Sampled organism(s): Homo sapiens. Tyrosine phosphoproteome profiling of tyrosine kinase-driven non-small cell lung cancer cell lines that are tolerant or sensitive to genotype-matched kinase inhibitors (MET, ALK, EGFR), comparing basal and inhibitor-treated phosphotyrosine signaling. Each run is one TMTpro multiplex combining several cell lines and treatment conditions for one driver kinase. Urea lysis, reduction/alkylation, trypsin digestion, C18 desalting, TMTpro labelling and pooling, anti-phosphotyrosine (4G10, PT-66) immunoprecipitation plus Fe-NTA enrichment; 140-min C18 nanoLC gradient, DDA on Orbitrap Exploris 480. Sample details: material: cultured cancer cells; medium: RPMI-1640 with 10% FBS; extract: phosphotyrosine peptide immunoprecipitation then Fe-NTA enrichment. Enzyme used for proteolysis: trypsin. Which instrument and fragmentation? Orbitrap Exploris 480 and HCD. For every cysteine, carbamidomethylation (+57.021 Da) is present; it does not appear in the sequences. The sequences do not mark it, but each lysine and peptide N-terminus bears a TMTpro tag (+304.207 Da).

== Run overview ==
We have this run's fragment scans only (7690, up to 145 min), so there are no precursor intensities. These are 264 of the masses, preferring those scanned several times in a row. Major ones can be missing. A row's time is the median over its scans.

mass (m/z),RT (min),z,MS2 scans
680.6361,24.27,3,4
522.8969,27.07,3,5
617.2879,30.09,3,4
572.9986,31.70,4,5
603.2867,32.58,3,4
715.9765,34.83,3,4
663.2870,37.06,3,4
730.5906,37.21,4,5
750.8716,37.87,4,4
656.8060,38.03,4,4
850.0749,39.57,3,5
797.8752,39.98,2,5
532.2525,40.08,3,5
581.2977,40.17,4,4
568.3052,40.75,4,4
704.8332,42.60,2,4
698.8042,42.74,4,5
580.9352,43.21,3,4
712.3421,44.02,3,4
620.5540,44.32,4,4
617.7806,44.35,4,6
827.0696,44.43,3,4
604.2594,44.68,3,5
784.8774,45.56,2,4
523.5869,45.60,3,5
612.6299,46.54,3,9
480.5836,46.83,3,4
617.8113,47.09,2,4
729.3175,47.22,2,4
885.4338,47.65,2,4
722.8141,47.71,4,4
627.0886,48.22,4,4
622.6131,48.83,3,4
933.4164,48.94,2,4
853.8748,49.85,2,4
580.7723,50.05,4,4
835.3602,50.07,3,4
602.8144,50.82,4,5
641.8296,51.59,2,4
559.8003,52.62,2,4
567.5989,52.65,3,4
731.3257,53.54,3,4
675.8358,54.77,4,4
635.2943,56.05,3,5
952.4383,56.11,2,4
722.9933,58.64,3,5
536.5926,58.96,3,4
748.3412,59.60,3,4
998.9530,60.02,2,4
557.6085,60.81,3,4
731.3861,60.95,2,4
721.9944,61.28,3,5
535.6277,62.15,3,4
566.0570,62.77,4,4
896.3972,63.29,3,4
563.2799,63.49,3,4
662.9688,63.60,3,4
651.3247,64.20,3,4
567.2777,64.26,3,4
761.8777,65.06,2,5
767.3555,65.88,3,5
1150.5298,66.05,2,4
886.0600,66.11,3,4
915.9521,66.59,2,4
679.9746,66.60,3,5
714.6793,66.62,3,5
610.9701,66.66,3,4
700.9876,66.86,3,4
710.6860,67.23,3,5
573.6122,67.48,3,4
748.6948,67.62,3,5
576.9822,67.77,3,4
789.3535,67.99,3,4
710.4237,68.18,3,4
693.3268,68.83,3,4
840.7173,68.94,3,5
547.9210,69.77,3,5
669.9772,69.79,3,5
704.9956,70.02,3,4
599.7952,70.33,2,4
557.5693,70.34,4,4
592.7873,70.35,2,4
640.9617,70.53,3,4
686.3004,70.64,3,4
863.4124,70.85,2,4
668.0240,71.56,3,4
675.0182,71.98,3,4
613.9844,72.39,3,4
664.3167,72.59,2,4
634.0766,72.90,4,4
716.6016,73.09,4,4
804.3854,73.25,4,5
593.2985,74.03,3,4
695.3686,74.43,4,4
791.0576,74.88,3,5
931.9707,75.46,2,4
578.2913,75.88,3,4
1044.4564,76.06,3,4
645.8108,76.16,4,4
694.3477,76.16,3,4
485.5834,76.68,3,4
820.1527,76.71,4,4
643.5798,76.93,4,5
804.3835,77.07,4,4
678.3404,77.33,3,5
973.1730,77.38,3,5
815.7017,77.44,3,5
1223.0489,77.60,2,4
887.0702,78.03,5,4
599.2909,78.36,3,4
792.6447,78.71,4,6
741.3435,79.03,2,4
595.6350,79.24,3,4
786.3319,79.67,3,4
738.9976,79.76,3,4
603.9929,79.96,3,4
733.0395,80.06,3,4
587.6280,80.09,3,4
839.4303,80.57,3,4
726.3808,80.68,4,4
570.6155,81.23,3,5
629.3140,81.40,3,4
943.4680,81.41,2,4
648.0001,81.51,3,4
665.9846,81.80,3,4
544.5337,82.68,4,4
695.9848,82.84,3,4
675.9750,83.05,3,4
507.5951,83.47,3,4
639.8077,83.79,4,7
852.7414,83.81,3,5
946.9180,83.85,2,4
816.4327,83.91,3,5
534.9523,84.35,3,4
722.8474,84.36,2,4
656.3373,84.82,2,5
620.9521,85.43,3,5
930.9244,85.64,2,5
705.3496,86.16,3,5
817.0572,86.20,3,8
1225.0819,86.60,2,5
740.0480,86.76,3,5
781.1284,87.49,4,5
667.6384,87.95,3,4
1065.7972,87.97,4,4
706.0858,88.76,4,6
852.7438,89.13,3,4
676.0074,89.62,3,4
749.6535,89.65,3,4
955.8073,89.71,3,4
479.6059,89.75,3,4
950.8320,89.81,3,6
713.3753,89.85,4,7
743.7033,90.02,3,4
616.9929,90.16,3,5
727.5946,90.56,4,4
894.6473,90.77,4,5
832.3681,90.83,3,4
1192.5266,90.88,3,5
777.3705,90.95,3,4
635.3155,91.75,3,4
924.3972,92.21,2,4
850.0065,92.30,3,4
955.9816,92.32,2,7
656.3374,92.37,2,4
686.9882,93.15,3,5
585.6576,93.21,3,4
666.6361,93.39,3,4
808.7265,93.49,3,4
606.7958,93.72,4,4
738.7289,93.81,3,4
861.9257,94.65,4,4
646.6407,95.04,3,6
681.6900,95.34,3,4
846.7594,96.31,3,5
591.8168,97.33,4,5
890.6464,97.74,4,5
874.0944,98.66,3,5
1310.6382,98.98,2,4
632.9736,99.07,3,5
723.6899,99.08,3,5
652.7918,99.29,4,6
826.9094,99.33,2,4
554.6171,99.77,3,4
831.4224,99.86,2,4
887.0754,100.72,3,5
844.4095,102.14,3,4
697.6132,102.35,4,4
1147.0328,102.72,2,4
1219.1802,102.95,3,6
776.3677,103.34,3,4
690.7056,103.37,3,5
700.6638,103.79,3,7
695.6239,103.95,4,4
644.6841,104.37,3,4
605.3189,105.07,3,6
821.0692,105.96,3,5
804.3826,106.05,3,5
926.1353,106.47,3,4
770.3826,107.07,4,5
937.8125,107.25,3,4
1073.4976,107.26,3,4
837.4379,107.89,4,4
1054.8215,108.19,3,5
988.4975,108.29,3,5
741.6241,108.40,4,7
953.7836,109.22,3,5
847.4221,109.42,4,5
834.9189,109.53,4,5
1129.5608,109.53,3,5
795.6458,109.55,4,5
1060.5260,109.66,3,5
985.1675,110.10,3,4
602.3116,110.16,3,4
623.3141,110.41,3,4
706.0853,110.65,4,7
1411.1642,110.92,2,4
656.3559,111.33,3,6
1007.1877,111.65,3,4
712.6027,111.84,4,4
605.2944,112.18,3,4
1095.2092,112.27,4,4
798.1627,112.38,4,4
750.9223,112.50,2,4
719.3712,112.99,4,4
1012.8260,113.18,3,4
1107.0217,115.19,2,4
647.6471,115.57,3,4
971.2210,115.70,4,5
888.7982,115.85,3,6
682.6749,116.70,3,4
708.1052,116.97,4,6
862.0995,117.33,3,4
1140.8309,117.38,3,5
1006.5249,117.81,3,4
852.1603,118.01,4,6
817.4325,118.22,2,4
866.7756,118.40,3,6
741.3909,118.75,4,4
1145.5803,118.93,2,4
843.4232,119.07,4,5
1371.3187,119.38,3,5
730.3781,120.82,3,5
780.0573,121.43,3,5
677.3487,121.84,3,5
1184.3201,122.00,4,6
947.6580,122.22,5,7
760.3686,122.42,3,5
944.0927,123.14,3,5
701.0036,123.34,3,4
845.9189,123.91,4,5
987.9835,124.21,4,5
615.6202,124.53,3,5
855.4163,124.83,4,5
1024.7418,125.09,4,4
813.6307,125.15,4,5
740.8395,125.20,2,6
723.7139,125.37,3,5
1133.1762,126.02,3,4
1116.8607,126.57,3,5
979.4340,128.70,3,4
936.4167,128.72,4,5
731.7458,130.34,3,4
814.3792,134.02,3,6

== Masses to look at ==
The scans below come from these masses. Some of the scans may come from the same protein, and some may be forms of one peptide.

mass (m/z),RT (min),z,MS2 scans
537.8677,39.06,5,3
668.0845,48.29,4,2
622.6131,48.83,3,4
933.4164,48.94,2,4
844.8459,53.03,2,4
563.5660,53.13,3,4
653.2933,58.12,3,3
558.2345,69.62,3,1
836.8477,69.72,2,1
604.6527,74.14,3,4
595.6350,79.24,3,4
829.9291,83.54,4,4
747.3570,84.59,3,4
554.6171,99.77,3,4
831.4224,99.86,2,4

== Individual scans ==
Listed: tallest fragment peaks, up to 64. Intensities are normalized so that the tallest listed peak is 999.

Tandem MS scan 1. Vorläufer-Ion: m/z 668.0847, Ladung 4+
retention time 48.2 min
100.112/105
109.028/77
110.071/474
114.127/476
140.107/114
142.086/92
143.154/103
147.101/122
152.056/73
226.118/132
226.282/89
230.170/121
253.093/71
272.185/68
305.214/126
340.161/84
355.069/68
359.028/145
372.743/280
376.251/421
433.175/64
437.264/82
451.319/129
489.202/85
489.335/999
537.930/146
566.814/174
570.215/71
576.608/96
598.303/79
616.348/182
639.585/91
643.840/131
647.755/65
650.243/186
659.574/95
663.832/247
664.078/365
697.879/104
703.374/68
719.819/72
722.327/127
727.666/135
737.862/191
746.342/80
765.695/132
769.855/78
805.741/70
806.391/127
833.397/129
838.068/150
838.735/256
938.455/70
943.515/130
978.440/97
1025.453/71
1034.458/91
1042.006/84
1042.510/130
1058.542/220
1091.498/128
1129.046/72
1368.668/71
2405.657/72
Peptide call: ALPQNDDHY(+79.97)VMQEHRK
Posterior probability: 99%
Source protein: Activated CDC42 kinase 1 (TNK2, Q07912)
Peak assignments: 451.32 is y1, 372.74 is y3++, 437.26 is y4++, 566.81 is y6++, 616.35 is y7++, 737.86 is y8++, 806.39 is y9++, 537.93 is y9+++, 978.44 is y12++, 727.67 is y14+++, 376.25 is b1, 489.34 is b2, 943.52 is b6, 1058.54 is b7, 598.30 is b8++, 719.82 is b9++, 663.83 is precursor-NH3++++, 226.12 is int(PQ), 253.09 is int(DH), 340.16 is int(PQN), 570.22 is int(PQNDD), 110.07 is imm. H, 305.21 is tag ion, 664.08 is precursor-NH3++++ isotope

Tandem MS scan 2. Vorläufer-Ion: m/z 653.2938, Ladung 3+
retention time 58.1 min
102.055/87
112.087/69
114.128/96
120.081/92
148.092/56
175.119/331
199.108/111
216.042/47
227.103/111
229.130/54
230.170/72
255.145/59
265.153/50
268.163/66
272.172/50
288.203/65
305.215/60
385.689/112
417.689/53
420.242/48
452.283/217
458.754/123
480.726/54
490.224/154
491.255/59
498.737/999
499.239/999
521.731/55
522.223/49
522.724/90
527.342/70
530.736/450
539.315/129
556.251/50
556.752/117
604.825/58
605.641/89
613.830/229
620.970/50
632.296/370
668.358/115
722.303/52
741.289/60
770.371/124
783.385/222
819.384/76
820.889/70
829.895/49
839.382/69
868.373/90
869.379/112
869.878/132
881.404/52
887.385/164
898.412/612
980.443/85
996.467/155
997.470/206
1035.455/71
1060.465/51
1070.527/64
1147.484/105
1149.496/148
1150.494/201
Peptide call: FSEDDPEY(+79.97)M(+15.99)RLR
Posterior probability: 99%
Source protein: Beta-adducin (ADD2, P35612)
Peak assignments: 175.12 is y1, 288.20 is y2, 417.69 is y5++, 1060.47 is y7, 530.74 is y7++, 452.28 is b1, 539.32 is b2, 668.36 is b3, 783.39 is b4, 898.41 is b5, 527.34 is y4-CH4SO, 770.37 is y5-CH4SO, 385.69 is y5-CH4SO++, 996.47 is y7-CH4SO, 498.74 is y7-CH4SO++, 521.73 is y7-H2O++, 522.22 is y7-NH3++, 102.06 is imm. E, 112.09 is imm. R-NH3, 120.08 is imm. F, 216.04 is imm. Y(ph), 305.22 is tag ion, 499.24 is y7-CH4SO++ isotope

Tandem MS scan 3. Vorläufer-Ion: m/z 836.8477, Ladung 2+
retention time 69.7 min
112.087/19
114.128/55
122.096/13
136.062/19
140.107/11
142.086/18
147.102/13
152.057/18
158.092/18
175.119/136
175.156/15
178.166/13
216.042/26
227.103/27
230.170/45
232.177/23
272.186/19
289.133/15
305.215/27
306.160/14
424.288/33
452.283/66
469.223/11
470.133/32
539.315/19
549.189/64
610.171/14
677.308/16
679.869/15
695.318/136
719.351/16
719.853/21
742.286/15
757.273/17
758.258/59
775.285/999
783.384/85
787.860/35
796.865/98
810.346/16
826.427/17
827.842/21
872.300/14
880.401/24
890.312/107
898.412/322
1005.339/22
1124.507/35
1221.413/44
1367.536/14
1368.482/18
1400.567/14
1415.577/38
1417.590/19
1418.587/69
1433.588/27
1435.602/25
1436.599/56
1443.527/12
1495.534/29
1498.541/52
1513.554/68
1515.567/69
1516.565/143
Compared with scan 2, the neutral mass is about 285.18 Da lighter. Recurring here: that scan's b1, b2, b4, b5 and y1. Shifted by that mass: that scan's y7 to 775.29 (y5 here).
Peptide call: FSEDDPEY(+79.97)MR
Posterior probability: 99%
Source protein: Beta-adducin (ADD2, P35612)
Peak assignments: 175.12 is y1, 306.16 is y2, 549.19 is y3, 775.29 is y5, 890.31 is y6, 1005.34 is y7, 1221.41 is y9, 452.28 is b1, 539.32 is b2, 783.38 is b4, 898.41 is b5, 1124.51 is b7, 1367.54 is b8, 158.09 is y1-NH3, 289.13 is y2-NH3, 757.27 is y5-H2O, 758.26 is y5-NH3, 872.30 is y6-H2O, 880.40 is b5-H2O, 424.29 is a1, 787.86 is precursor-H3PO4++, 827.84 is precursor-H2O++, 227.10 is int(PE), 470.13 is int(PEY(+79.97)), 112.09 is imm. R-NH3, 216.04 is imm. Y(ph), 305.22 is tag ion

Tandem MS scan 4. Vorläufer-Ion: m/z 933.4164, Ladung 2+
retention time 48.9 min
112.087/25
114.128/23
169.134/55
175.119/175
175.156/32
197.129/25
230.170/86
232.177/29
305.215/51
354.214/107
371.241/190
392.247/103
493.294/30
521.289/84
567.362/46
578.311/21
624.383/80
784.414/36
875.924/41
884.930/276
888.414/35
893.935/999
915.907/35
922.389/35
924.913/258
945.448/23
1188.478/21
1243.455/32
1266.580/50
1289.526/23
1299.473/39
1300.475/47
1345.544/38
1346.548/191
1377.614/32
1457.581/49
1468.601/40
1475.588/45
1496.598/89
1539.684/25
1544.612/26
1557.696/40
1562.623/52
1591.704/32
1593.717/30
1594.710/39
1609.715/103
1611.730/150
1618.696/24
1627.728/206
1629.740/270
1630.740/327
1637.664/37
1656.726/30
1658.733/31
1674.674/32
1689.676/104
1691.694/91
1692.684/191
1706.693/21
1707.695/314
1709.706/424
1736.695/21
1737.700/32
Peptide call: SEGTY(+79.97)CCGPVPVR
Posterior probability: 98%
Source protein: Protein-glutamine gamma-glutamyltransferase 2 (TGM2, P21980)
Peak assignments: 175.12 is y1, 371.24 is y3, 567.36 is y5, 624.38 is y6, 784.41 is y7, 1345.54 is y11, 392.25 is b1, 521.29 is b2, 578.31 is b3, 922.39 is b5, 1299.47 is b8, 354.21 is y3-NH3, 493.29 is a2, 112.09 is imm. R-NH3, 305.22 is tag ion, 1300.48 is b8 isotope

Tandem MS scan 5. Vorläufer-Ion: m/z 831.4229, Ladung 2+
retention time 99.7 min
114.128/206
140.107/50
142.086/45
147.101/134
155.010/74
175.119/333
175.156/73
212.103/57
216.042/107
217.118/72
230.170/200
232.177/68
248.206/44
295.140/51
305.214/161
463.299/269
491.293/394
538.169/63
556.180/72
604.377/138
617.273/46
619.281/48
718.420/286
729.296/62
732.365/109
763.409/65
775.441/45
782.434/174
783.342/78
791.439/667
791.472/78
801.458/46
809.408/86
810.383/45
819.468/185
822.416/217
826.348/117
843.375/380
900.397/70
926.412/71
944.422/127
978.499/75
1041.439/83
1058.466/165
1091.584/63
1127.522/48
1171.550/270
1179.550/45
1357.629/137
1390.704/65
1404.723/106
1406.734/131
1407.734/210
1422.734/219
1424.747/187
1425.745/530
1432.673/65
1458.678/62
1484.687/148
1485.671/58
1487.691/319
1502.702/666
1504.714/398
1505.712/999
Peptide call: WLNTPNTY(+79.97)LR
Posterior probability: 99%
Source protein: Beta-adducin (ADD2, P35612)
Peak assignments: 175.12 is y1, 843.38 is y6, 944.42 is y7, 1058.47 is y8, 1171.55 is y9, 491.29 is b1, 604.38 is b2, 718.42 is b3, 819.47 is b4, 729.30 is y5-NH3, 826.35 is y6-NH3, 926.41 is y7-H2O, 1041.44 is y8-NH3, 801.46 is b4-H2O, 463.30 is a1, 791.47 is a4, 782.43 is precursor-H3PO4++, 822.42 is precursor-H2O++, 556.18 is int(PNTY(+79.97)), 216.04 is imm. Y(ph), 305.21 is tag ion

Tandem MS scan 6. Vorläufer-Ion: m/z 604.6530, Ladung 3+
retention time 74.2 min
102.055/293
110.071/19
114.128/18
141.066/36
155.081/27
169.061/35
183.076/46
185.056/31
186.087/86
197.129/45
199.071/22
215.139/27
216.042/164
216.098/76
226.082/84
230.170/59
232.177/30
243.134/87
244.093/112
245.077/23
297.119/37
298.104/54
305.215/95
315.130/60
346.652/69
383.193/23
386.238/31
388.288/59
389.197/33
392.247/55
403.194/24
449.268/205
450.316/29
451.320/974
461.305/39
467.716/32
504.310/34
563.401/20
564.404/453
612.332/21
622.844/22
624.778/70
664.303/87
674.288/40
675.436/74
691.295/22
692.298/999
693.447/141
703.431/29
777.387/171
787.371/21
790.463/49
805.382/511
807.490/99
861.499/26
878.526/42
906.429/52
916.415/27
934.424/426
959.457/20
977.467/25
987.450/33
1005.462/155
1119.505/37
Peptide call: SGY(+79.97)IEANELK
Posterior probability: 99%
Source protein: Calretinin (CALB2, P22676)
Peak assignments: 451.32 is y1, 564.40 is y2, 693.45 is y3, 807.49 is y4, 878.53 is y5, 392.25 is b1, 449.27 is b2, 692.30 is b3, 805.38 is b4, 934.42 is b5, 1005.46 is b6, 1119.51 is b7, 675.44 is y3-H2O, 790.46 is y4-NH3, 861.50 is y5-NH3, 674.29 is b3-H2O, 787.37 is b4-H2O, 916.42 is b5-H2O, 987.45 is b6-H2O, 664.30 is a3, 777.39 is a4, 906.43 is a5, 977.47 is a6, 186.09 is int(AN), 215.14 is int(IE-CO), 216.10 is int(NE-CO), 226.08 is int(NE-H2O), 243.13 is int(IE), 244.09 is int(NE), 297.12 is int(EAN-H2O), 315.13 is int(EAN), 102.06 is imm. E, 216.04 is imm. Y(ph), 305.22 is tag ion

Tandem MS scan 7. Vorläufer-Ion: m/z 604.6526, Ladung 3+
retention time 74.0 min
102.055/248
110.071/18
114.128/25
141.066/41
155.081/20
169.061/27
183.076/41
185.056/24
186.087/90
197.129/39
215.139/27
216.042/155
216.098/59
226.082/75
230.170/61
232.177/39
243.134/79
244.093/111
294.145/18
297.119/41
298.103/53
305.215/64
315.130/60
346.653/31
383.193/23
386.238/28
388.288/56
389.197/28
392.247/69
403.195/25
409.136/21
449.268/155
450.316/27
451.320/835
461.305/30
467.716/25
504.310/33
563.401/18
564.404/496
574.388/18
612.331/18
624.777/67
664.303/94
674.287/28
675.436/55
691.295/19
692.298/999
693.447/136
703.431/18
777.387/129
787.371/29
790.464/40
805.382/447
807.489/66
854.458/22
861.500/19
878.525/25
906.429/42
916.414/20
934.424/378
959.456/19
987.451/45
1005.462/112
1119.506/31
The same precursor as scan 6 and at about the same time. The peaks in common include that scan's b5, b6, b7, y1, y2, y3, y4 and y5.
Peptide call: SGY(+79.97)IEANELK
Posterior probability: 99%
Source protein: Calretinin (CALB2, P22676)
Peak assignments: 451.32 is y1, 564.40 is y2, 693.45 is y3, 807.49 is y4, 878.53 is y5, 392.25 is b1, 449.27 is b2, 692.30 is b3, 805.38 is b4, 934.42 is b5, 1005.46 is b6, 1119.51 is b7, 675.44 is y3-H2O, 790.46 is y4-NH3, 861.50 is y5-NH3, 674.29 is b3-H2O, 787.37 is b4-H2O, 916.41 is b5-H2O, 987.45 is b6-H2O, 664.30 is a3, 777.39 is a4, 906.43 is a5, 186.09 is int(AN), 215.14 is int(IE-CO), 216.10 is int(NE-CO), 226.08 is int(NE-H2O), 243.13 is int(IE), 244.09 is int(NE), 297.12 is int(EAN-H2O), 315.13 is int(EAN), 102.06 is imm. E, 216.04 is imm. Y(ph), 305.22 is tag ion

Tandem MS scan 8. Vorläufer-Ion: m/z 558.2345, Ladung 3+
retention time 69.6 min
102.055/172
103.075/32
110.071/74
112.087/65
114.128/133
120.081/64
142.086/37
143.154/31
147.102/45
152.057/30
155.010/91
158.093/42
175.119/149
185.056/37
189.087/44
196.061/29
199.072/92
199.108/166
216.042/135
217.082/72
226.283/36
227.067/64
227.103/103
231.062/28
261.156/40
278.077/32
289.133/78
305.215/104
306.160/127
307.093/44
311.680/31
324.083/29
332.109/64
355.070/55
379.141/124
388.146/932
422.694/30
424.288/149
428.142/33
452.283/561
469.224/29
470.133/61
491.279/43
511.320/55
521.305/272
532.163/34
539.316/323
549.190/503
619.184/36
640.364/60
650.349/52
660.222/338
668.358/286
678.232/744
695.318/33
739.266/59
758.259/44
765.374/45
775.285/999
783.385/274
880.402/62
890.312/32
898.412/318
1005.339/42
Same neutral mass as scan 3, in a different charge state and at about the same time. Recurring here: that scan's b4, b5, y1, y2, y3, y5, y6 and y7.
Peptide call: FSEDDPEY(+79.97)MR
Posterior probability: 99%
Source protein: Beta-adducin (ADD2, P35612)
Peak assignments: 175.12 is y1, 306.16 is y2, 549.19 is y3, 678.23 is y4, 775.29 is y5, 388.15 is y5++, 890.31 is y6, 1005.34 is y7, 452.28 is b1, 539.32 is b2, 668.36 is b3, 783.39 is b4, 898.41 is b5, 158.09 is y1-NH3, 289.13 is y2-NH3, 532.16 is y3-NH3, 660.22 is y4-H2O, 758.26 is y5-NH3, 379.14 is y5-H2O++, 521.31 is b2-H2O, 650.35 is b3-H2O, 765.37 is b4-H2O, 880.40 is b5-H2O, 424.29 is a1, 511.32 is a2, 640.36 is a3, 189.09 is int(SE-CO), 199.07 is int(SE-H2O), 199.11 is int(PE-CO), 217.08 is int(SE), 227.10 is int(PE), 231.06 is int(DD), 332.11 is int(SED), 470.13 is int(PEY(+79.97)), 102.06 is imm. E, 112.09 is imm. R-NH3, 120.08 is imm. F, 216.04 is imm. Y(ph), 305.22 is tag ion

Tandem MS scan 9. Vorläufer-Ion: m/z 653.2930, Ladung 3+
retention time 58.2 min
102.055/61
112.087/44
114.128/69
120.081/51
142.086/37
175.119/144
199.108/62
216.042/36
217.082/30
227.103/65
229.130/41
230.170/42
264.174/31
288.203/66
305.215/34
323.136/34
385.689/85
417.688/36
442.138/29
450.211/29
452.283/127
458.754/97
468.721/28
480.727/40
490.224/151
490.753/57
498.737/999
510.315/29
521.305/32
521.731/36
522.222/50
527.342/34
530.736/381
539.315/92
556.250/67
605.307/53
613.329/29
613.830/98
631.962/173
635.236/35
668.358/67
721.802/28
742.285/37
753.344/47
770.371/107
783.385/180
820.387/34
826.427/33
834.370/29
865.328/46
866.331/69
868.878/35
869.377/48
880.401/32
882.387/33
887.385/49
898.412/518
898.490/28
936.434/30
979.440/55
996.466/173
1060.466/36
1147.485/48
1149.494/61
The same precursor as scan 2 and at about the same time. The peaks in common include scan 2's b3, b4, b5, y1, y2, y5++, y7 and y7++.
Peptide call: FSEDDPEY(+79.97)M(+15.99)RLR
Posterior probability: 99%
Source protein: Beta-adducin (ADD2, P35612)
Peak assignments: 175.12 is y1, 288.20 is y2, 834.37 is y5, 417.69 is y5++, 1060.47 is y7, 530.74 is y7++, 452.28 is b1, 539.32 is b2, 668.36 is b3, 783.39 is b4, 898.41 is b5, 527.34 is y4-CH4SO, 770.37 is y5-CH4SO, 385.69 is y5-CH4SO++, 996.47 is y7-CH4SO, 498.74 is y7-CH4SO++, 521.73 is y7-H2O++, 522.22 is y7-NH3++, 521.31 is b2-H2O, 880.40 is b5-H2O, 631.96 is precursor-CH4SO+++, 979.44 is precursor++, 102.06 is imm. E, 112.09 is imm. R-NH3, 120.08 is imm. F, 216.04 is imm. Y(ph), 305.22 is tag ion

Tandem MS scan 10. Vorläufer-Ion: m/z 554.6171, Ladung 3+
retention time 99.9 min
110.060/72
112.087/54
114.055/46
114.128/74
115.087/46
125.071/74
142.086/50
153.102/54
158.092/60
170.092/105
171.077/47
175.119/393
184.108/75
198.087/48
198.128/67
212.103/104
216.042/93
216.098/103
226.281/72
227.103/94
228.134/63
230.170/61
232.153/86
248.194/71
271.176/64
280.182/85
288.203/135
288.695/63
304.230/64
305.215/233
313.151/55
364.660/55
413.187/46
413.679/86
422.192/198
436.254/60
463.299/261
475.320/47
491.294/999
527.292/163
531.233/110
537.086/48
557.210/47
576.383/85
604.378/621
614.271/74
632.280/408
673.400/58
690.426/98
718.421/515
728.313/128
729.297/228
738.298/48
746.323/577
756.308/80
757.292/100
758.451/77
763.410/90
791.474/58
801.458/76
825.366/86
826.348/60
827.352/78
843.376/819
Same neutral mass as scan 5, in a different charge state and at about the same time. Recurring here: scan 5's b1, b2, b3, y1 and y6.
Peptide call: WLNTPNTY(+79.97)LR
Posterior probability: 99%
Source protein: Beta-adducin (ADD2, P35612)
Peak assignments: 175.12 is y1, 288.20 is y2, 531.23 is y3, 632.28 is y4, 746.32 is y5, 843.38 is y6, 422.19 is y6++, 491.29 is b1, 604.38 is b2, 718.42 is b3, 158.09 is y1-NH3, 271.18 is y2-NH3, 614.27 is y4-H2O, 728.31 is y5-H2O, 729.30 is y5-NH3, 364.66 is y5-H2O++, 825.37 is y6-H2O, 826.35 is y6-NH3, 413.19 is y6-H2O++, 413.68 is y6-NH3++, 801.46 is b4-H2O, 463.30 is a1, 576.38 is a2, 690.43 is a3, 184.11 is int(PN-CO), 198.09 is int(NT-H2O), 212.10 is int(PN), 216.10 is int(NT), 228.13 is int(LN), 313.15 is int(NTP), 112.09 is imm. R-NH3, 216.04 is imm. Y(ph), 305.22 is tag ion

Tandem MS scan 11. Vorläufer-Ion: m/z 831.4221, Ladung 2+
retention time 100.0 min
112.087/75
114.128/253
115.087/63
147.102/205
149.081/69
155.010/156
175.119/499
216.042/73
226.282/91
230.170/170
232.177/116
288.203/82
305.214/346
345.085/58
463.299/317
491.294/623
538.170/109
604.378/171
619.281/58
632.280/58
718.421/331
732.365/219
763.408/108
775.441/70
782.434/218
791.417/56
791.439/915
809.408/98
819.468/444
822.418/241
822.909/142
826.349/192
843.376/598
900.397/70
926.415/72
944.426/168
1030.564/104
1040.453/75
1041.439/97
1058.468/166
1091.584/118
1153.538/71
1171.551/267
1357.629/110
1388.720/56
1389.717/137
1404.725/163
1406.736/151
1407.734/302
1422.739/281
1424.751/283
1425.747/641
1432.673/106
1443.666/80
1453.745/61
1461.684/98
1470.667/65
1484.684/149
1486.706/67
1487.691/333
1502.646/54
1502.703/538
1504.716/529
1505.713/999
The same neutral mass as scan 10, at another charge and at about the same time. Shared peaks include that scan's b1, b2, b3, y1, y2, y4 and y6.
Peptide call: WLNTPNTY(+79.97)LR
Posterior probability: 99%
Source protein: Beta-adducin (ADD2, P35612)
Peak assignments: 175.12 is y1, 288.20 is y2, 632.28 is y4, 843.38 is y6, 944.43 is y7, 1058.47 is y8, 1171.55 is y9, 491.29 is b1, 604.38 is b2, 718.42 is b3, 819.47 is b4, 1030.56 is b6, 826.35 is y6-NH3, 926.42 is y7-H2O, 1040.45 is y8-H2O, 1041.44 is y8-NH3, 1153.54 is y9-H2O, 463.30 is a1, 782.43 is precursor-H3PO4++, 822.42 is precursor-H2O++, 822.91 is precursor-NH3++, 112.09 is imm. R-NH3, 216.04 is imm. Y(ph), 305.21 is tag ion

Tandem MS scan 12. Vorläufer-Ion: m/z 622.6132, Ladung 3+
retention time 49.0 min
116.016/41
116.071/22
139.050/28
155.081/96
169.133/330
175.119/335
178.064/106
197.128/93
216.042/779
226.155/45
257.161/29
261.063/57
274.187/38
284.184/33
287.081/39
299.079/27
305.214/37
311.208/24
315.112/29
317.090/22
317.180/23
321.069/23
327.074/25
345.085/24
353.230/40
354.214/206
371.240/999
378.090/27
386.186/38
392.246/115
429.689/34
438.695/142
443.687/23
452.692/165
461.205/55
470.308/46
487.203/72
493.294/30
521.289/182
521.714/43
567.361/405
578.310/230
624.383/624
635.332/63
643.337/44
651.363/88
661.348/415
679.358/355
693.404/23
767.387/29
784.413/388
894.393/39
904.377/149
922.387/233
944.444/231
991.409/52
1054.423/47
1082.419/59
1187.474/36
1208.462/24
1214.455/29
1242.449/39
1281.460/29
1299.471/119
Same neutral mass as scan 4, in a different charge state and at about the same time. Shared peaks include scan 4's b3, b5, b8, y1, y3, y5, y6 and y7.
Peptide call: SEGTY(+79.97)CCGPVPVR
Posterior probability: 99%
Source protein: Protein-glutamine gamma-glutamyltransferase 2 (TGM2, P21980)
Peak assignments: 175.12 is y1, 274.19 is y2, 371.24 is y3, 470.31 is y4, 567.36 is y5, 284.18 is y5++, 624.38 is y6, 784.41 is y7, 944.44 is y8, 1187.47 is y9, 392.25 is b1, 521.29 is b2, 578.31 is b3, 679.36 is b4, 922.39 is b5, 1082.42 is b6, 1242.45 is b7, 1299.47 is b8, 257.16 is y2-NH3, 353.23 is y3-H2O, 354.21 is y3-NH3, 767.39 is y7-NH3, 661.35 is b4-H2O, 904.38 is b5-H2O, 1281.46 is b8-H2O, 493.29 is a2, 651.36 is a4, 894.39 is a5, 1054.42 is a6, 1214.46 is a7, 155.08 is int(GP), 169.13 is int(PV-CO), 197.13 is int(PV), 315.11 is int(CGP), 317.09 is int(TY(+79.97)-CO), 321.07 is int(CC), 327.07 is int(TY(+79.97)-H2O), 345.09 is int(TY(+79.97)), 378.09 is int(CCG), 216.04 is imm. Y(ph), 305.21 is tag ion

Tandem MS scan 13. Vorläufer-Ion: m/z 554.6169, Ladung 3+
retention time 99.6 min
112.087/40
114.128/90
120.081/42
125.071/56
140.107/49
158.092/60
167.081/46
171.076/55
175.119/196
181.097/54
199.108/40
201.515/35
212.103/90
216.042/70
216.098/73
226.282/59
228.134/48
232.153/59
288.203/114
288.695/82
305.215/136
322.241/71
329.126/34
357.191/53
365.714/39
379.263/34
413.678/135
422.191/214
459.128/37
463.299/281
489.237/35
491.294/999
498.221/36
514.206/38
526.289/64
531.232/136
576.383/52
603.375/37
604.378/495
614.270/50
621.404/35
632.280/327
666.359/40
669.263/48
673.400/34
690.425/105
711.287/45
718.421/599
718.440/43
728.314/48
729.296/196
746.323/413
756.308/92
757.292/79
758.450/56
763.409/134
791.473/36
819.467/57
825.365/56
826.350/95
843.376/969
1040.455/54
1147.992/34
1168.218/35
Same precursor as scan 10 and at about the same time. Shared peaks include scan 10's b3, y1, y2, y3, y4, y5, y6 and y6++.
Peptide call: WLNTPNTY(+79.97)LR
Posterior probability: 99%
Source protein: Beta-adducin (ADD2, P35612)
Peak assignments: 175.12 is y1, 288.20 is y2, 531.23 is y3, 632.28 is y4, 746.32 is y5, 843.38 is y6, 422.19 is y6++, 491.29 is b1, 604.38 is b2, 718.42 is b3, 819.47 is b4, 158.09 is y1-NH3, 514.21 is y3-NH3, 614.27 is y4-H2O, 728.31 is y5-H2O, 729.30 is y5-NH3, 825.37 is y6-H2O, 826.35 is y6-NH3, 413.68 is y6-NH3++, 1040.46 is y8-H2O, 463.30 is a1, 576.38 is a2, 690.43 is a3, 791.47 is a4, 181.10 is int(TP-H2O), 199.11 is int(TP), 212.10 is int(PN), 216.10 is int(NT), 228.13 is int(LN), 459.13 is int(NTY(+79.97)), 669.26 is int(PNTY(+79.97)L), 112.09 is imm. R-NH3, 216.04 is imm. Y(ph), 305.22 is tag ion

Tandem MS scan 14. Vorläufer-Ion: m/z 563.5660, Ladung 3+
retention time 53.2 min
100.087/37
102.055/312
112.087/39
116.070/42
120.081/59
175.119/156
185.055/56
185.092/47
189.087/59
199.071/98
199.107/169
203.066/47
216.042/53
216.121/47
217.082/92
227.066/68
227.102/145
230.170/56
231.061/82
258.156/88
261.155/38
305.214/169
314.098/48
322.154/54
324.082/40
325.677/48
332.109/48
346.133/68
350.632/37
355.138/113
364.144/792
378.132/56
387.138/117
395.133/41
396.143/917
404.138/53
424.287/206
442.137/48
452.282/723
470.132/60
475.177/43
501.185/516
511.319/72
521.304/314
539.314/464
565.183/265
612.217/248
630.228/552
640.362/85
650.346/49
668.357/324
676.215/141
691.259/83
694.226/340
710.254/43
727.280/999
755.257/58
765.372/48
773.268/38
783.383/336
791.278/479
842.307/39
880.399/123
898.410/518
Compared with scan 8, the neutral mass is about 15.99 Da heavier. Shared peaks include scan 8's b1, b2, b3, b4, b5 and y1. Moved by the same mass, divided by the ion's charge: scan 8's y2 to 322.15, y3 to 565.18, y4 to 694.23, y5 to 791.28, y5++ to 396.14.
Peptide call: FSEDDPEY(+79.97)M(+15.99)R
Posterior probability: 99%
Source protein: Beta-adducin (ADD2, P35612)
Peak assignments: 175.12 is y1, 322.15 is y2, 565.18 is y3, 694.23 is y4, 791.28 is y5, 396.14 is y5++, 452.28 is b1, 539.31 is b2, 668.36 is b3, 783.38 is b4, 898.41 is b5, 258.16 is y2-CH4SO, 501.19 is y3-CH4SO, 630.23 is y4-CH4SO, 676.22 is y4-H2O, 727.28 is y5-CH4SO, 773.27 is y5-H2O, 364.14 is y5-CH4SO++, 387.14 is y5-H2O++, 842.31 is y6-CH4SO, 521.30 is b2-H2O, 650.35 is b3-H2O, 765.37 is b4-H2O, 880.40 is b5-H2O, 424.29 is a1, 511.32 is a2, 640.36 is a3, 189.09 is int(SE-CO), 199.07 is int(SE-H2O), 199.11 is int(PE-CO), 203.07 is int(DD-CO), 217.08 is int(SE), 227.10 is int(PE), 231.06 is int(DD), 314.10 is int(SED-H2O), 332.11 is int(SED), 470.13 is int(PEY(+79.97)), 102.06 is imm. E, 112.09 is imm. R-NH3, 120.08 is imm. F, 216.04 is imm. Y(ph), 305.21 is tag ion

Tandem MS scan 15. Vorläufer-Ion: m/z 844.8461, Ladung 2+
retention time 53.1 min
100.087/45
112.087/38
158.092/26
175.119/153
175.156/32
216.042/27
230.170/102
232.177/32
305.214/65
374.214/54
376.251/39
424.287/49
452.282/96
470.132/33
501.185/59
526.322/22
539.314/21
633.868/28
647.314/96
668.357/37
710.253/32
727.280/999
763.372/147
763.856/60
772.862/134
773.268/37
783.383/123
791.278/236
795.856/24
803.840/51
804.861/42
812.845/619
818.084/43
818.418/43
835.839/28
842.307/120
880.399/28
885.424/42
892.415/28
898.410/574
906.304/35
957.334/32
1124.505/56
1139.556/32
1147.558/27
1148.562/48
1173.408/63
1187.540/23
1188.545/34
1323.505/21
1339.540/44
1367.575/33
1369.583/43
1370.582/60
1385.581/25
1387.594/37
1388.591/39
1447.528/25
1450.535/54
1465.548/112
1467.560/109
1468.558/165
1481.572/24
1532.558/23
Same neutral mass as scan 14, in a different charge state and at about the same time. Shared peaks include scan 14's b1, b2, b3, b4, b5, y1 and y5.
Peptide call: FSEDDPEY(+79.97)M(+15.99)R
Posterior probability: 99%
Source protein: Beta-adducin (ADD2, P35612)
Peak assignments: 175.12 is y1, 791.28 is y5, 906.30 is y6, 452.28 is b1, 539.31 is b2, 668.36 is b3, 783.38 is b4, 898.41 is b5, 1124.51 is b7, 158.09 is y1-NH3, 501.19 is y3-CH4SO, 727.28 is y5-CH4SO, 773.27 is y5-H2O, 842.31 is y6-CH4SO, 957.33 is y7-CH4SO, 1173.41 is y9-CH4SO, 880.40 is b5-H2O, 424.29 is a1, 795.86 is precursor-H3PO4++, 812.85 is precursor-CH4SO++, 835.84 is precursor-H2O++, 470.13 is int(PEY(+79.97)), 112.09 is imm. R-NH3, 216.04 is imm. Y(ph), 305.21 is tag ion

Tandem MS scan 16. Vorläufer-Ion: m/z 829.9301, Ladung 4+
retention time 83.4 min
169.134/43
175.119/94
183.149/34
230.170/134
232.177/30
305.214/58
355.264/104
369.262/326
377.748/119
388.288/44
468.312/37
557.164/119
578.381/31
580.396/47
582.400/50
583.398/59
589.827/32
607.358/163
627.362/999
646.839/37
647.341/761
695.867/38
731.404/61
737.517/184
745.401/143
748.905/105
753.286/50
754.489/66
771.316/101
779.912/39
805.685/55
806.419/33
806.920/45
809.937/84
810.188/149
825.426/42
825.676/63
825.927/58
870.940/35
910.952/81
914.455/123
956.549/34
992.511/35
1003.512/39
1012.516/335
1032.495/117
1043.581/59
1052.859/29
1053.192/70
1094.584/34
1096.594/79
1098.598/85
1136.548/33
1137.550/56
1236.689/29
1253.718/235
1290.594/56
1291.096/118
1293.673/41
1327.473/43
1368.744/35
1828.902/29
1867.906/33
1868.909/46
Peptide call: KPTY(+79.97)DPVSEDQDPLSSDFKR
Posterior probability: 99%
Source protein: Activated CDC42 kinase 1 (TNK2, Q07912)
Peak assignments: 175.12 is y1, 754.49 is y3, 377.75 is y3++, 956.55 is y5, 1043.58 is y6, 1253.72 is y8, 627.36 is y8++, 1368.74 is y9, 748.91 is y10++, 806.42 is y11++, 870.94 is y12++, 914.46 is y13++, 1012.52 is y15++, 1290.59 is y19++, 737.52 is b1, 369.26 is b1++, 468.31 is b3++, 589.83 is b4++, 1293.67 is b5, 647.34 is b5++, 695.87 is b6++, 745.40 is b7++, 910.95 is b10++, 1032.50 is b12++, 1236.69 is y8-NH3, 1003.51 is y15-H2O++, 779.91 is b8-H2O++, 825.43 is precursor-H2O++++, 825.68 is precursor-NH3++++, 557.16 is int(PTY(+79.97)D), 753.29 is int(PTY(+79.97)DPV), 305.21 is tag ion, 806.92 is y11++ isotope, 825.93 is precursor-NH3++++ isotope, 1291.10 is y19++ isotope

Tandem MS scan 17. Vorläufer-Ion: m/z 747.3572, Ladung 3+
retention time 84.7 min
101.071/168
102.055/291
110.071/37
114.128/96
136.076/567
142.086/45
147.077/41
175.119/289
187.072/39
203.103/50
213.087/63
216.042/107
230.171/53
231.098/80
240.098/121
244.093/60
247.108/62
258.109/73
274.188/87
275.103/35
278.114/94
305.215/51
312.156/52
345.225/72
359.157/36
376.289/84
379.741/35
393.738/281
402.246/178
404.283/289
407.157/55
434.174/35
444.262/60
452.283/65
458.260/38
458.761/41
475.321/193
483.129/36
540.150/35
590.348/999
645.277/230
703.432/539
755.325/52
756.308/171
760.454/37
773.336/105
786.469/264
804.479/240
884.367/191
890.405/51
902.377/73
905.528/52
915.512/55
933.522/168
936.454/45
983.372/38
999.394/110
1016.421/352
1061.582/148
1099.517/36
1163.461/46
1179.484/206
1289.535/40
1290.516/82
Peptide call: VADLTEQYNEQY(+79.97)GAVR
Posterior probability: 99%
Source protein: RNA-binding protein 4 (RBM4, Q9BWF3)
Peak assignments: 175.12 is y1, 274.19 is y2, 345.23 is y3, 402.25 is y4, 645.28 is y5, 773.34 is y6, 902.38 is y7, 1016.42 is y8, 1179.48 is y9, 404.28 is b1, 475.32 is b2, 590.35 is b3, 703.43 is b4, 804.48 is b5, 933.52 is b6, 1061.58 is b7, 756.31 is y6-NH3, 884.37 is y7-H2O, 999.39 is y8-NH3, 1289.54 is y10-H2O, 1290.52 is y10-NH3, 786.47 is b5-H2O, 915.51 is b6-H2O, 376.29 is a1, 905.53 is a6, 187.07 is int(AD), 203.10 is int(TE-CO), 213.09 is int(TE-H2O), 231.10 is int(TE), 240.10 is int(EQ-H2O), 244.09 is int(NE), 258.11 is int(EQ), 278.11 is int(YN), 359.16 is int(TEQ), 407.16 is int(YNE), 101.07 is imm. Q, 102.06 is imm. E, 136.08 is imm. Y, 216.04 is imm. Y(ph), 305.22 is tag ion

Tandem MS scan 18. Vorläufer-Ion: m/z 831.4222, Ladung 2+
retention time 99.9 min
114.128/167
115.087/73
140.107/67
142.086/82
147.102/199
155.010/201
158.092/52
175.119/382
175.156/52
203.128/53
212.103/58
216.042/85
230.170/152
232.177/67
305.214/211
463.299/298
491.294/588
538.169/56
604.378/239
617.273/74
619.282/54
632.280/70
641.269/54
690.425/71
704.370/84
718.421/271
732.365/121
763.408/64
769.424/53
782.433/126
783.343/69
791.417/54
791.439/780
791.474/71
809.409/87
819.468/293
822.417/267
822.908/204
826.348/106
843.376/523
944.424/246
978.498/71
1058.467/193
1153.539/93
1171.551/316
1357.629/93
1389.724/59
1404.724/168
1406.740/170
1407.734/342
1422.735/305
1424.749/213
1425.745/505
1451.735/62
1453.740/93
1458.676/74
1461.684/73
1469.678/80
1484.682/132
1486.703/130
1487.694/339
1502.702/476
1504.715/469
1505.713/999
The same precursor as scan 11 and at about the same time. Shared peaks include that scan's b3, b4, y1, y4, y6, y7, y8 and y9.
Peptide call: WLNTPNTY(+79.97)LR
Posterior probability: 99%
Source protein: Beta-adducin (ADD2, P35612)
Peak assignments: 175.12 is y1, 632.28 is y4, 843.38 is y6, 944.42 is y7, 1058.47 is y8, 1171.55 is y9, 491.29 is b1, 604.38 is b2, 718.42 is b3, 819.47 is b4, 158.09 is y1-NH3, 826.35 is y6-NH3, 1153.54 is y9-H2O, 463.30 is a1, 690.43 is a3, 791.47 is a4, 782.43 is precursor-H3PO4++, 822.42 is precursor-H2O++, 822.91 is precursor-NH3++, 216.04 is imm. Y(ph), 305.21 is tag ion

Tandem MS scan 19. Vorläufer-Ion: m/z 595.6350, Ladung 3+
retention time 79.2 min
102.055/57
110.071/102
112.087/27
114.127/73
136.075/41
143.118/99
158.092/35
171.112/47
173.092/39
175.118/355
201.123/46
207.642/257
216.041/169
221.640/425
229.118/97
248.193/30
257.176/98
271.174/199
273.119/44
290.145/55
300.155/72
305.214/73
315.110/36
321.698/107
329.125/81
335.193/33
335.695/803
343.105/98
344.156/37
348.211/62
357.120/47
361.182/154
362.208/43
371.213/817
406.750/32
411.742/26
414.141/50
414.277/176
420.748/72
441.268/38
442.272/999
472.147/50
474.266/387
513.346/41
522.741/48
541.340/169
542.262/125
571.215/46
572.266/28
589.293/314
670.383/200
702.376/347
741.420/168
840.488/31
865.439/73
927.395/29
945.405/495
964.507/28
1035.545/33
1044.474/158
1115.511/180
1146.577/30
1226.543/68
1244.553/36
Peptide call: HVEAVY(+79.97)IDIADR
Posterior probability: 99%
Source protein: Phosphatidylinositol transfer protein alpha isoform (PITPNA, Q00169)
Peak assignments: 175.12 is y1, 290.15 is y2, 361.18 is y3, 474.27 is y4, 589.29 is y5, 702.38 is y6, 945.41 is y7, 1044.47 is y8, 522.74 is y8++, 1115.51 is y9, 1244.55 is y10, 442.27 is b1, 221.64 is b1++, 541.34 is b2, 271.17 is b2++, 670.38 is b3, 335.70 is b3++, 741.42 is b4, 371.21 is b4++, 840.49 is b5, 420.75 is b5++, 542.26 is b6++, 158.09 is y1-NH3, 273.12 is y2-NH3, 344.16 is y3-NH3, 572.27 is y5-NH3, 927.40 is y7-H2O, 1226.54 is y10-H2O, 362.21 is b4-H2O++, 411.74 is b5-H2O++, 414.28 is a1, 513.35 is a2, 143.12 is int(AV-CO), 171.11 is int(AV), 201.12 is int(VE-CO), 229.12 is int(VE), 300.16 is int(VEA), 315.11 is int(VY(+79.97)-CO), 329.13 is int(Y(+79.97)I-CO), 343.11 is int(VY(+79.97)), 357.12 is int(Y(+79.97)I), 414.14 is int(AVY(+79.97)), 472.15 is int(Y(+79.97)ID), 571.22 is int(VY(+79.97)ID), 102.06 is imm. E, 110.07 is imm. H, 112.09 is imm. R-NH3, 136.08 is imm. Y, 216.04 is imm. Y(ph), 305.21 is tag ion

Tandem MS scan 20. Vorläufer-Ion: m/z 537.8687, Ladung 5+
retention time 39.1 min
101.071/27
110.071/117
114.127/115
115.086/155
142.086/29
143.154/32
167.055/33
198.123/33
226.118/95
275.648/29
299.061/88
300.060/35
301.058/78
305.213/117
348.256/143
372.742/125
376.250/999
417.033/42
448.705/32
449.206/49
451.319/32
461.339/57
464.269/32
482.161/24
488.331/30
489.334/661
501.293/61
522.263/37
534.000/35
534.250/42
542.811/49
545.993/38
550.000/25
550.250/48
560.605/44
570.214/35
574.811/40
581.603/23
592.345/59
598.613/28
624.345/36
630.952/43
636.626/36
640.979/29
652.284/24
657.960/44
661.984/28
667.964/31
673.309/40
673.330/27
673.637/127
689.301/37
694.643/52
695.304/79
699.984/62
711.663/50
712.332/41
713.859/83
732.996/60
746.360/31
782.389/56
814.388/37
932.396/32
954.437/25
Compared with scan 1, this peptide measures about 16.00 Da heavier. Shared peaks include scan 1's b1, b2, y1 and y3++. Shifted by that mass, divided by the ion's charge: that scan's y6++ to 574.81, y7++ to 624.35, y9++ to 814.39, y14+++ to 733.00.
Peptide call: ALPQNDDHY(+79.97)VM(+15.99)QEHRK
Posterior probability: 99%
Source protein: Activated CDC42 kinase 1 (TNK2, Q07912)
Peak assignments: 451.32 is y1, 372.74 is y3++, 501.29 is y5++, 574.81 is y6++, 624.35 is y7++, 814.39 is y9++, 581.60 is y10+++, 657.96 is y12+++, 733.00 is y14+++, 376.25 is b1, 489.33 is b2, 542.81 is y6-CH4SO++, 592.35 is y7-CH4SO++, 782.39 is y9-CH4SO++, 348.26 is a1, 461.34 is a2, 198.12 is int(PQ-CO), 226.12 is int(PQ), 482.16 is int(NDDH), 570.21 is int(PQNDD), 101.07 is imm. Q, 110.07 is imm. H, 305.21 is tag ion

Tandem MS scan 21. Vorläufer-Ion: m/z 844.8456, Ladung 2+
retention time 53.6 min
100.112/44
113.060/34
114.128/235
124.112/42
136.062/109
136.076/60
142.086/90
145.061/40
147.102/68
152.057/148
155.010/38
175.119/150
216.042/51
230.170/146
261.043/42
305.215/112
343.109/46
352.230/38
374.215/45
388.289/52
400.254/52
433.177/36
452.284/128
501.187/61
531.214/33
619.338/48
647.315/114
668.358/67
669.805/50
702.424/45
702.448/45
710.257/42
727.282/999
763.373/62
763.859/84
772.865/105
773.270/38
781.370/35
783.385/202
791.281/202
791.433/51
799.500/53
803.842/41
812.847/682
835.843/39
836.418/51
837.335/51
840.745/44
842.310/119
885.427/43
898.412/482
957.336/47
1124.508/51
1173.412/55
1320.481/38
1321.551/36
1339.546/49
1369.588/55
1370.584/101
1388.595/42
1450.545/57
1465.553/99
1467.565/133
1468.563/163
The same neutral mass as scan 14, in a different charge state and at about the same time. Recurring here: scan 14's b1, b3, b4, b5, y1 and y5.
Peptide call: FSEDDPEY(+79.97)M(+15.99)R
Posterior probability: 99%
Source protein: Beta-adducin (ADD2, P35612)
Peak assignments: 175.12 is y1, 791.28 is y5, 452.28 is b1, 668.36 is b3, 783.39 is b4, 898.41 is b5, 1124.51 is b7, 501.19 is y3-CH4SO, 727.28 is y5-CH4SO, 773.27 is y5-H2O, 842.31 is y6-CH4SO, 957.34 is y7-CH4SO, 1173.41 is y9-CH4SO, 812.85 is precursor-CH4SO++, 835.84 is precursor-H2O++, 136.08 is imm. Y, 216.04 is imm. Y(ph), 305.22 is tag ion

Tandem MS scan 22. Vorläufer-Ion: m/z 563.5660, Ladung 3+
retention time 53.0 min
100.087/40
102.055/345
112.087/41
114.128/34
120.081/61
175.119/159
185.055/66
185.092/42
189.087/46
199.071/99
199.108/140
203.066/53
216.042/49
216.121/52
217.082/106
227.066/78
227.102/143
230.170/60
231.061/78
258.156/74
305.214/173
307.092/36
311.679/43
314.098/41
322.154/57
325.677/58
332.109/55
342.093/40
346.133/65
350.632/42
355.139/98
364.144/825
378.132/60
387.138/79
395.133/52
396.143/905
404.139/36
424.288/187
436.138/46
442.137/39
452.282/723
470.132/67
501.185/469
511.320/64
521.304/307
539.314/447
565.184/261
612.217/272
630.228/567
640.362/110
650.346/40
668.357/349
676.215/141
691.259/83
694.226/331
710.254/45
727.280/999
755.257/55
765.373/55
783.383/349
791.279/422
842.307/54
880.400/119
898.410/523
The same precursor as scan 14 and at about the same time. Recurring here: that scan's b4, b5, y1, y2, y3, y4, y5 and y5++.
Peptide call: FSEDDPEY(+79.97)M(+15.99)R
Posterior probability: 99%
Source protein: Beta-adducin (ADD2, P35612)
Peak assignments: 175.12 is y1, 322.15 is y2, 565.18 is y3, 694.23 is y4, 791.28 is y5, 396.14 is y5++, 452.28 is b1, 539.31 is b2, 668.36 is b3, 783.38 is b4, 898.41 is b5, 258.16 is y2-CH4SO, 501.19 is y3-CH4SO, 630.23 is y4-CH4SO, 676.22 is y4-H2O, 727.28 is y5-CH4SO, 364.14 is y5-CH4SO++, 387.14 is y5-H2O++, 842.31 is y6-CH4SO, 521.30 is b2-H2O, 650.35 is b3-H2O, 765.37 is b4-H2O, 880.40 is b5-H2O, 424.29 is a1, 511.32 is a2, 640.36 is a3, 189.09 is int(SE-CO), 199.07 is int(SE-H2O), 199.11 is int(PE-CO), 203.07 is int(DD-CO), 217.08 is int(SE), 227.10 is int(PE), 231.06 is int(DD), 314.10 is int(SED-H2O), 332.11 is int(SED), 470.13 is int(PEY(+79.97)), 102.06 is imm. E, 112.09 is imm. R-NH3, 120.08 is imm. F, 216.04 is imm. Y(ph), 305.21 is tag ion

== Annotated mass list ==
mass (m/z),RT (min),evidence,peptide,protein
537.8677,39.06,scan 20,ALPQNDDHY(+79.97)VM(+15.99)QEHRK,TNK2
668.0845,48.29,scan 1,ALPQNDDHY(+79.97)VMQEHRK,TNK2
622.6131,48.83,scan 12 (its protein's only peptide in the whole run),SEGTY(+79.97)CCGPVPVR,TGM2 (rests on one peptide)
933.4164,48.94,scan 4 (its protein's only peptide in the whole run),SEGTY(+79.97)CCGPVPVR,TGM2 (rests on one peptide)
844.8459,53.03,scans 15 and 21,FSEDDPEY(+79.97)M(+15.99)R,ADD2
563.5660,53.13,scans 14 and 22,FSEDDPEY(+79.97)M(+15.99)R,ADD2
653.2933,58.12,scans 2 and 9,FSEDDPEY(+79.97)M(+15.99)RLR,ADD2
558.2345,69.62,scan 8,FSEDDPEY(+79.97)MR,ADD2
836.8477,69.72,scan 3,FSEDDPEY(+79.97)MR,ADD2
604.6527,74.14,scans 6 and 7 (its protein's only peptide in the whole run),SGY(+79.97)IEANELK,CALB2 (rests on one peptide)
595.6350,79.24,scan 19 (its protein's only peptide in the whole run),HVEAVY(+79.97)IDIADR,PITPNA (rests on one peptide)
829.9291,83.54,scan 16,KPTY(+79.97)DPVSEDQDPLSSDFKR,TNK2
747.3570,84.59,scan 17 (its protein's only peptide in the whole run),VADLTEQYNEQY(+79.97)GAVR,RBM4 (rests on one peptide)
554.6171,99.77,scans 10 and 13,WLNTPNTY(+79.97)LR,ADD2
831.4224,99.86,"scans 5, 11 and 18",WLNTPNTY(+79.97)LR,ADD2

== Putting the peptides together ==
- Scans 1, 16 and 20: 2 peptides of Activated CDC42 kinase 1 (TNK2, Q07912). These scans cover residues 276-291 and 515-534 of its 1038 residues.
- Scans 2, 3, 5, 8, 9, 10, 11, 13, 14, 15, 18, 21 and 22: 3 peptides of Beta-adducin (ADD2, P35612). These scans cover residues 24-35 and 433-442 of its 726 residues.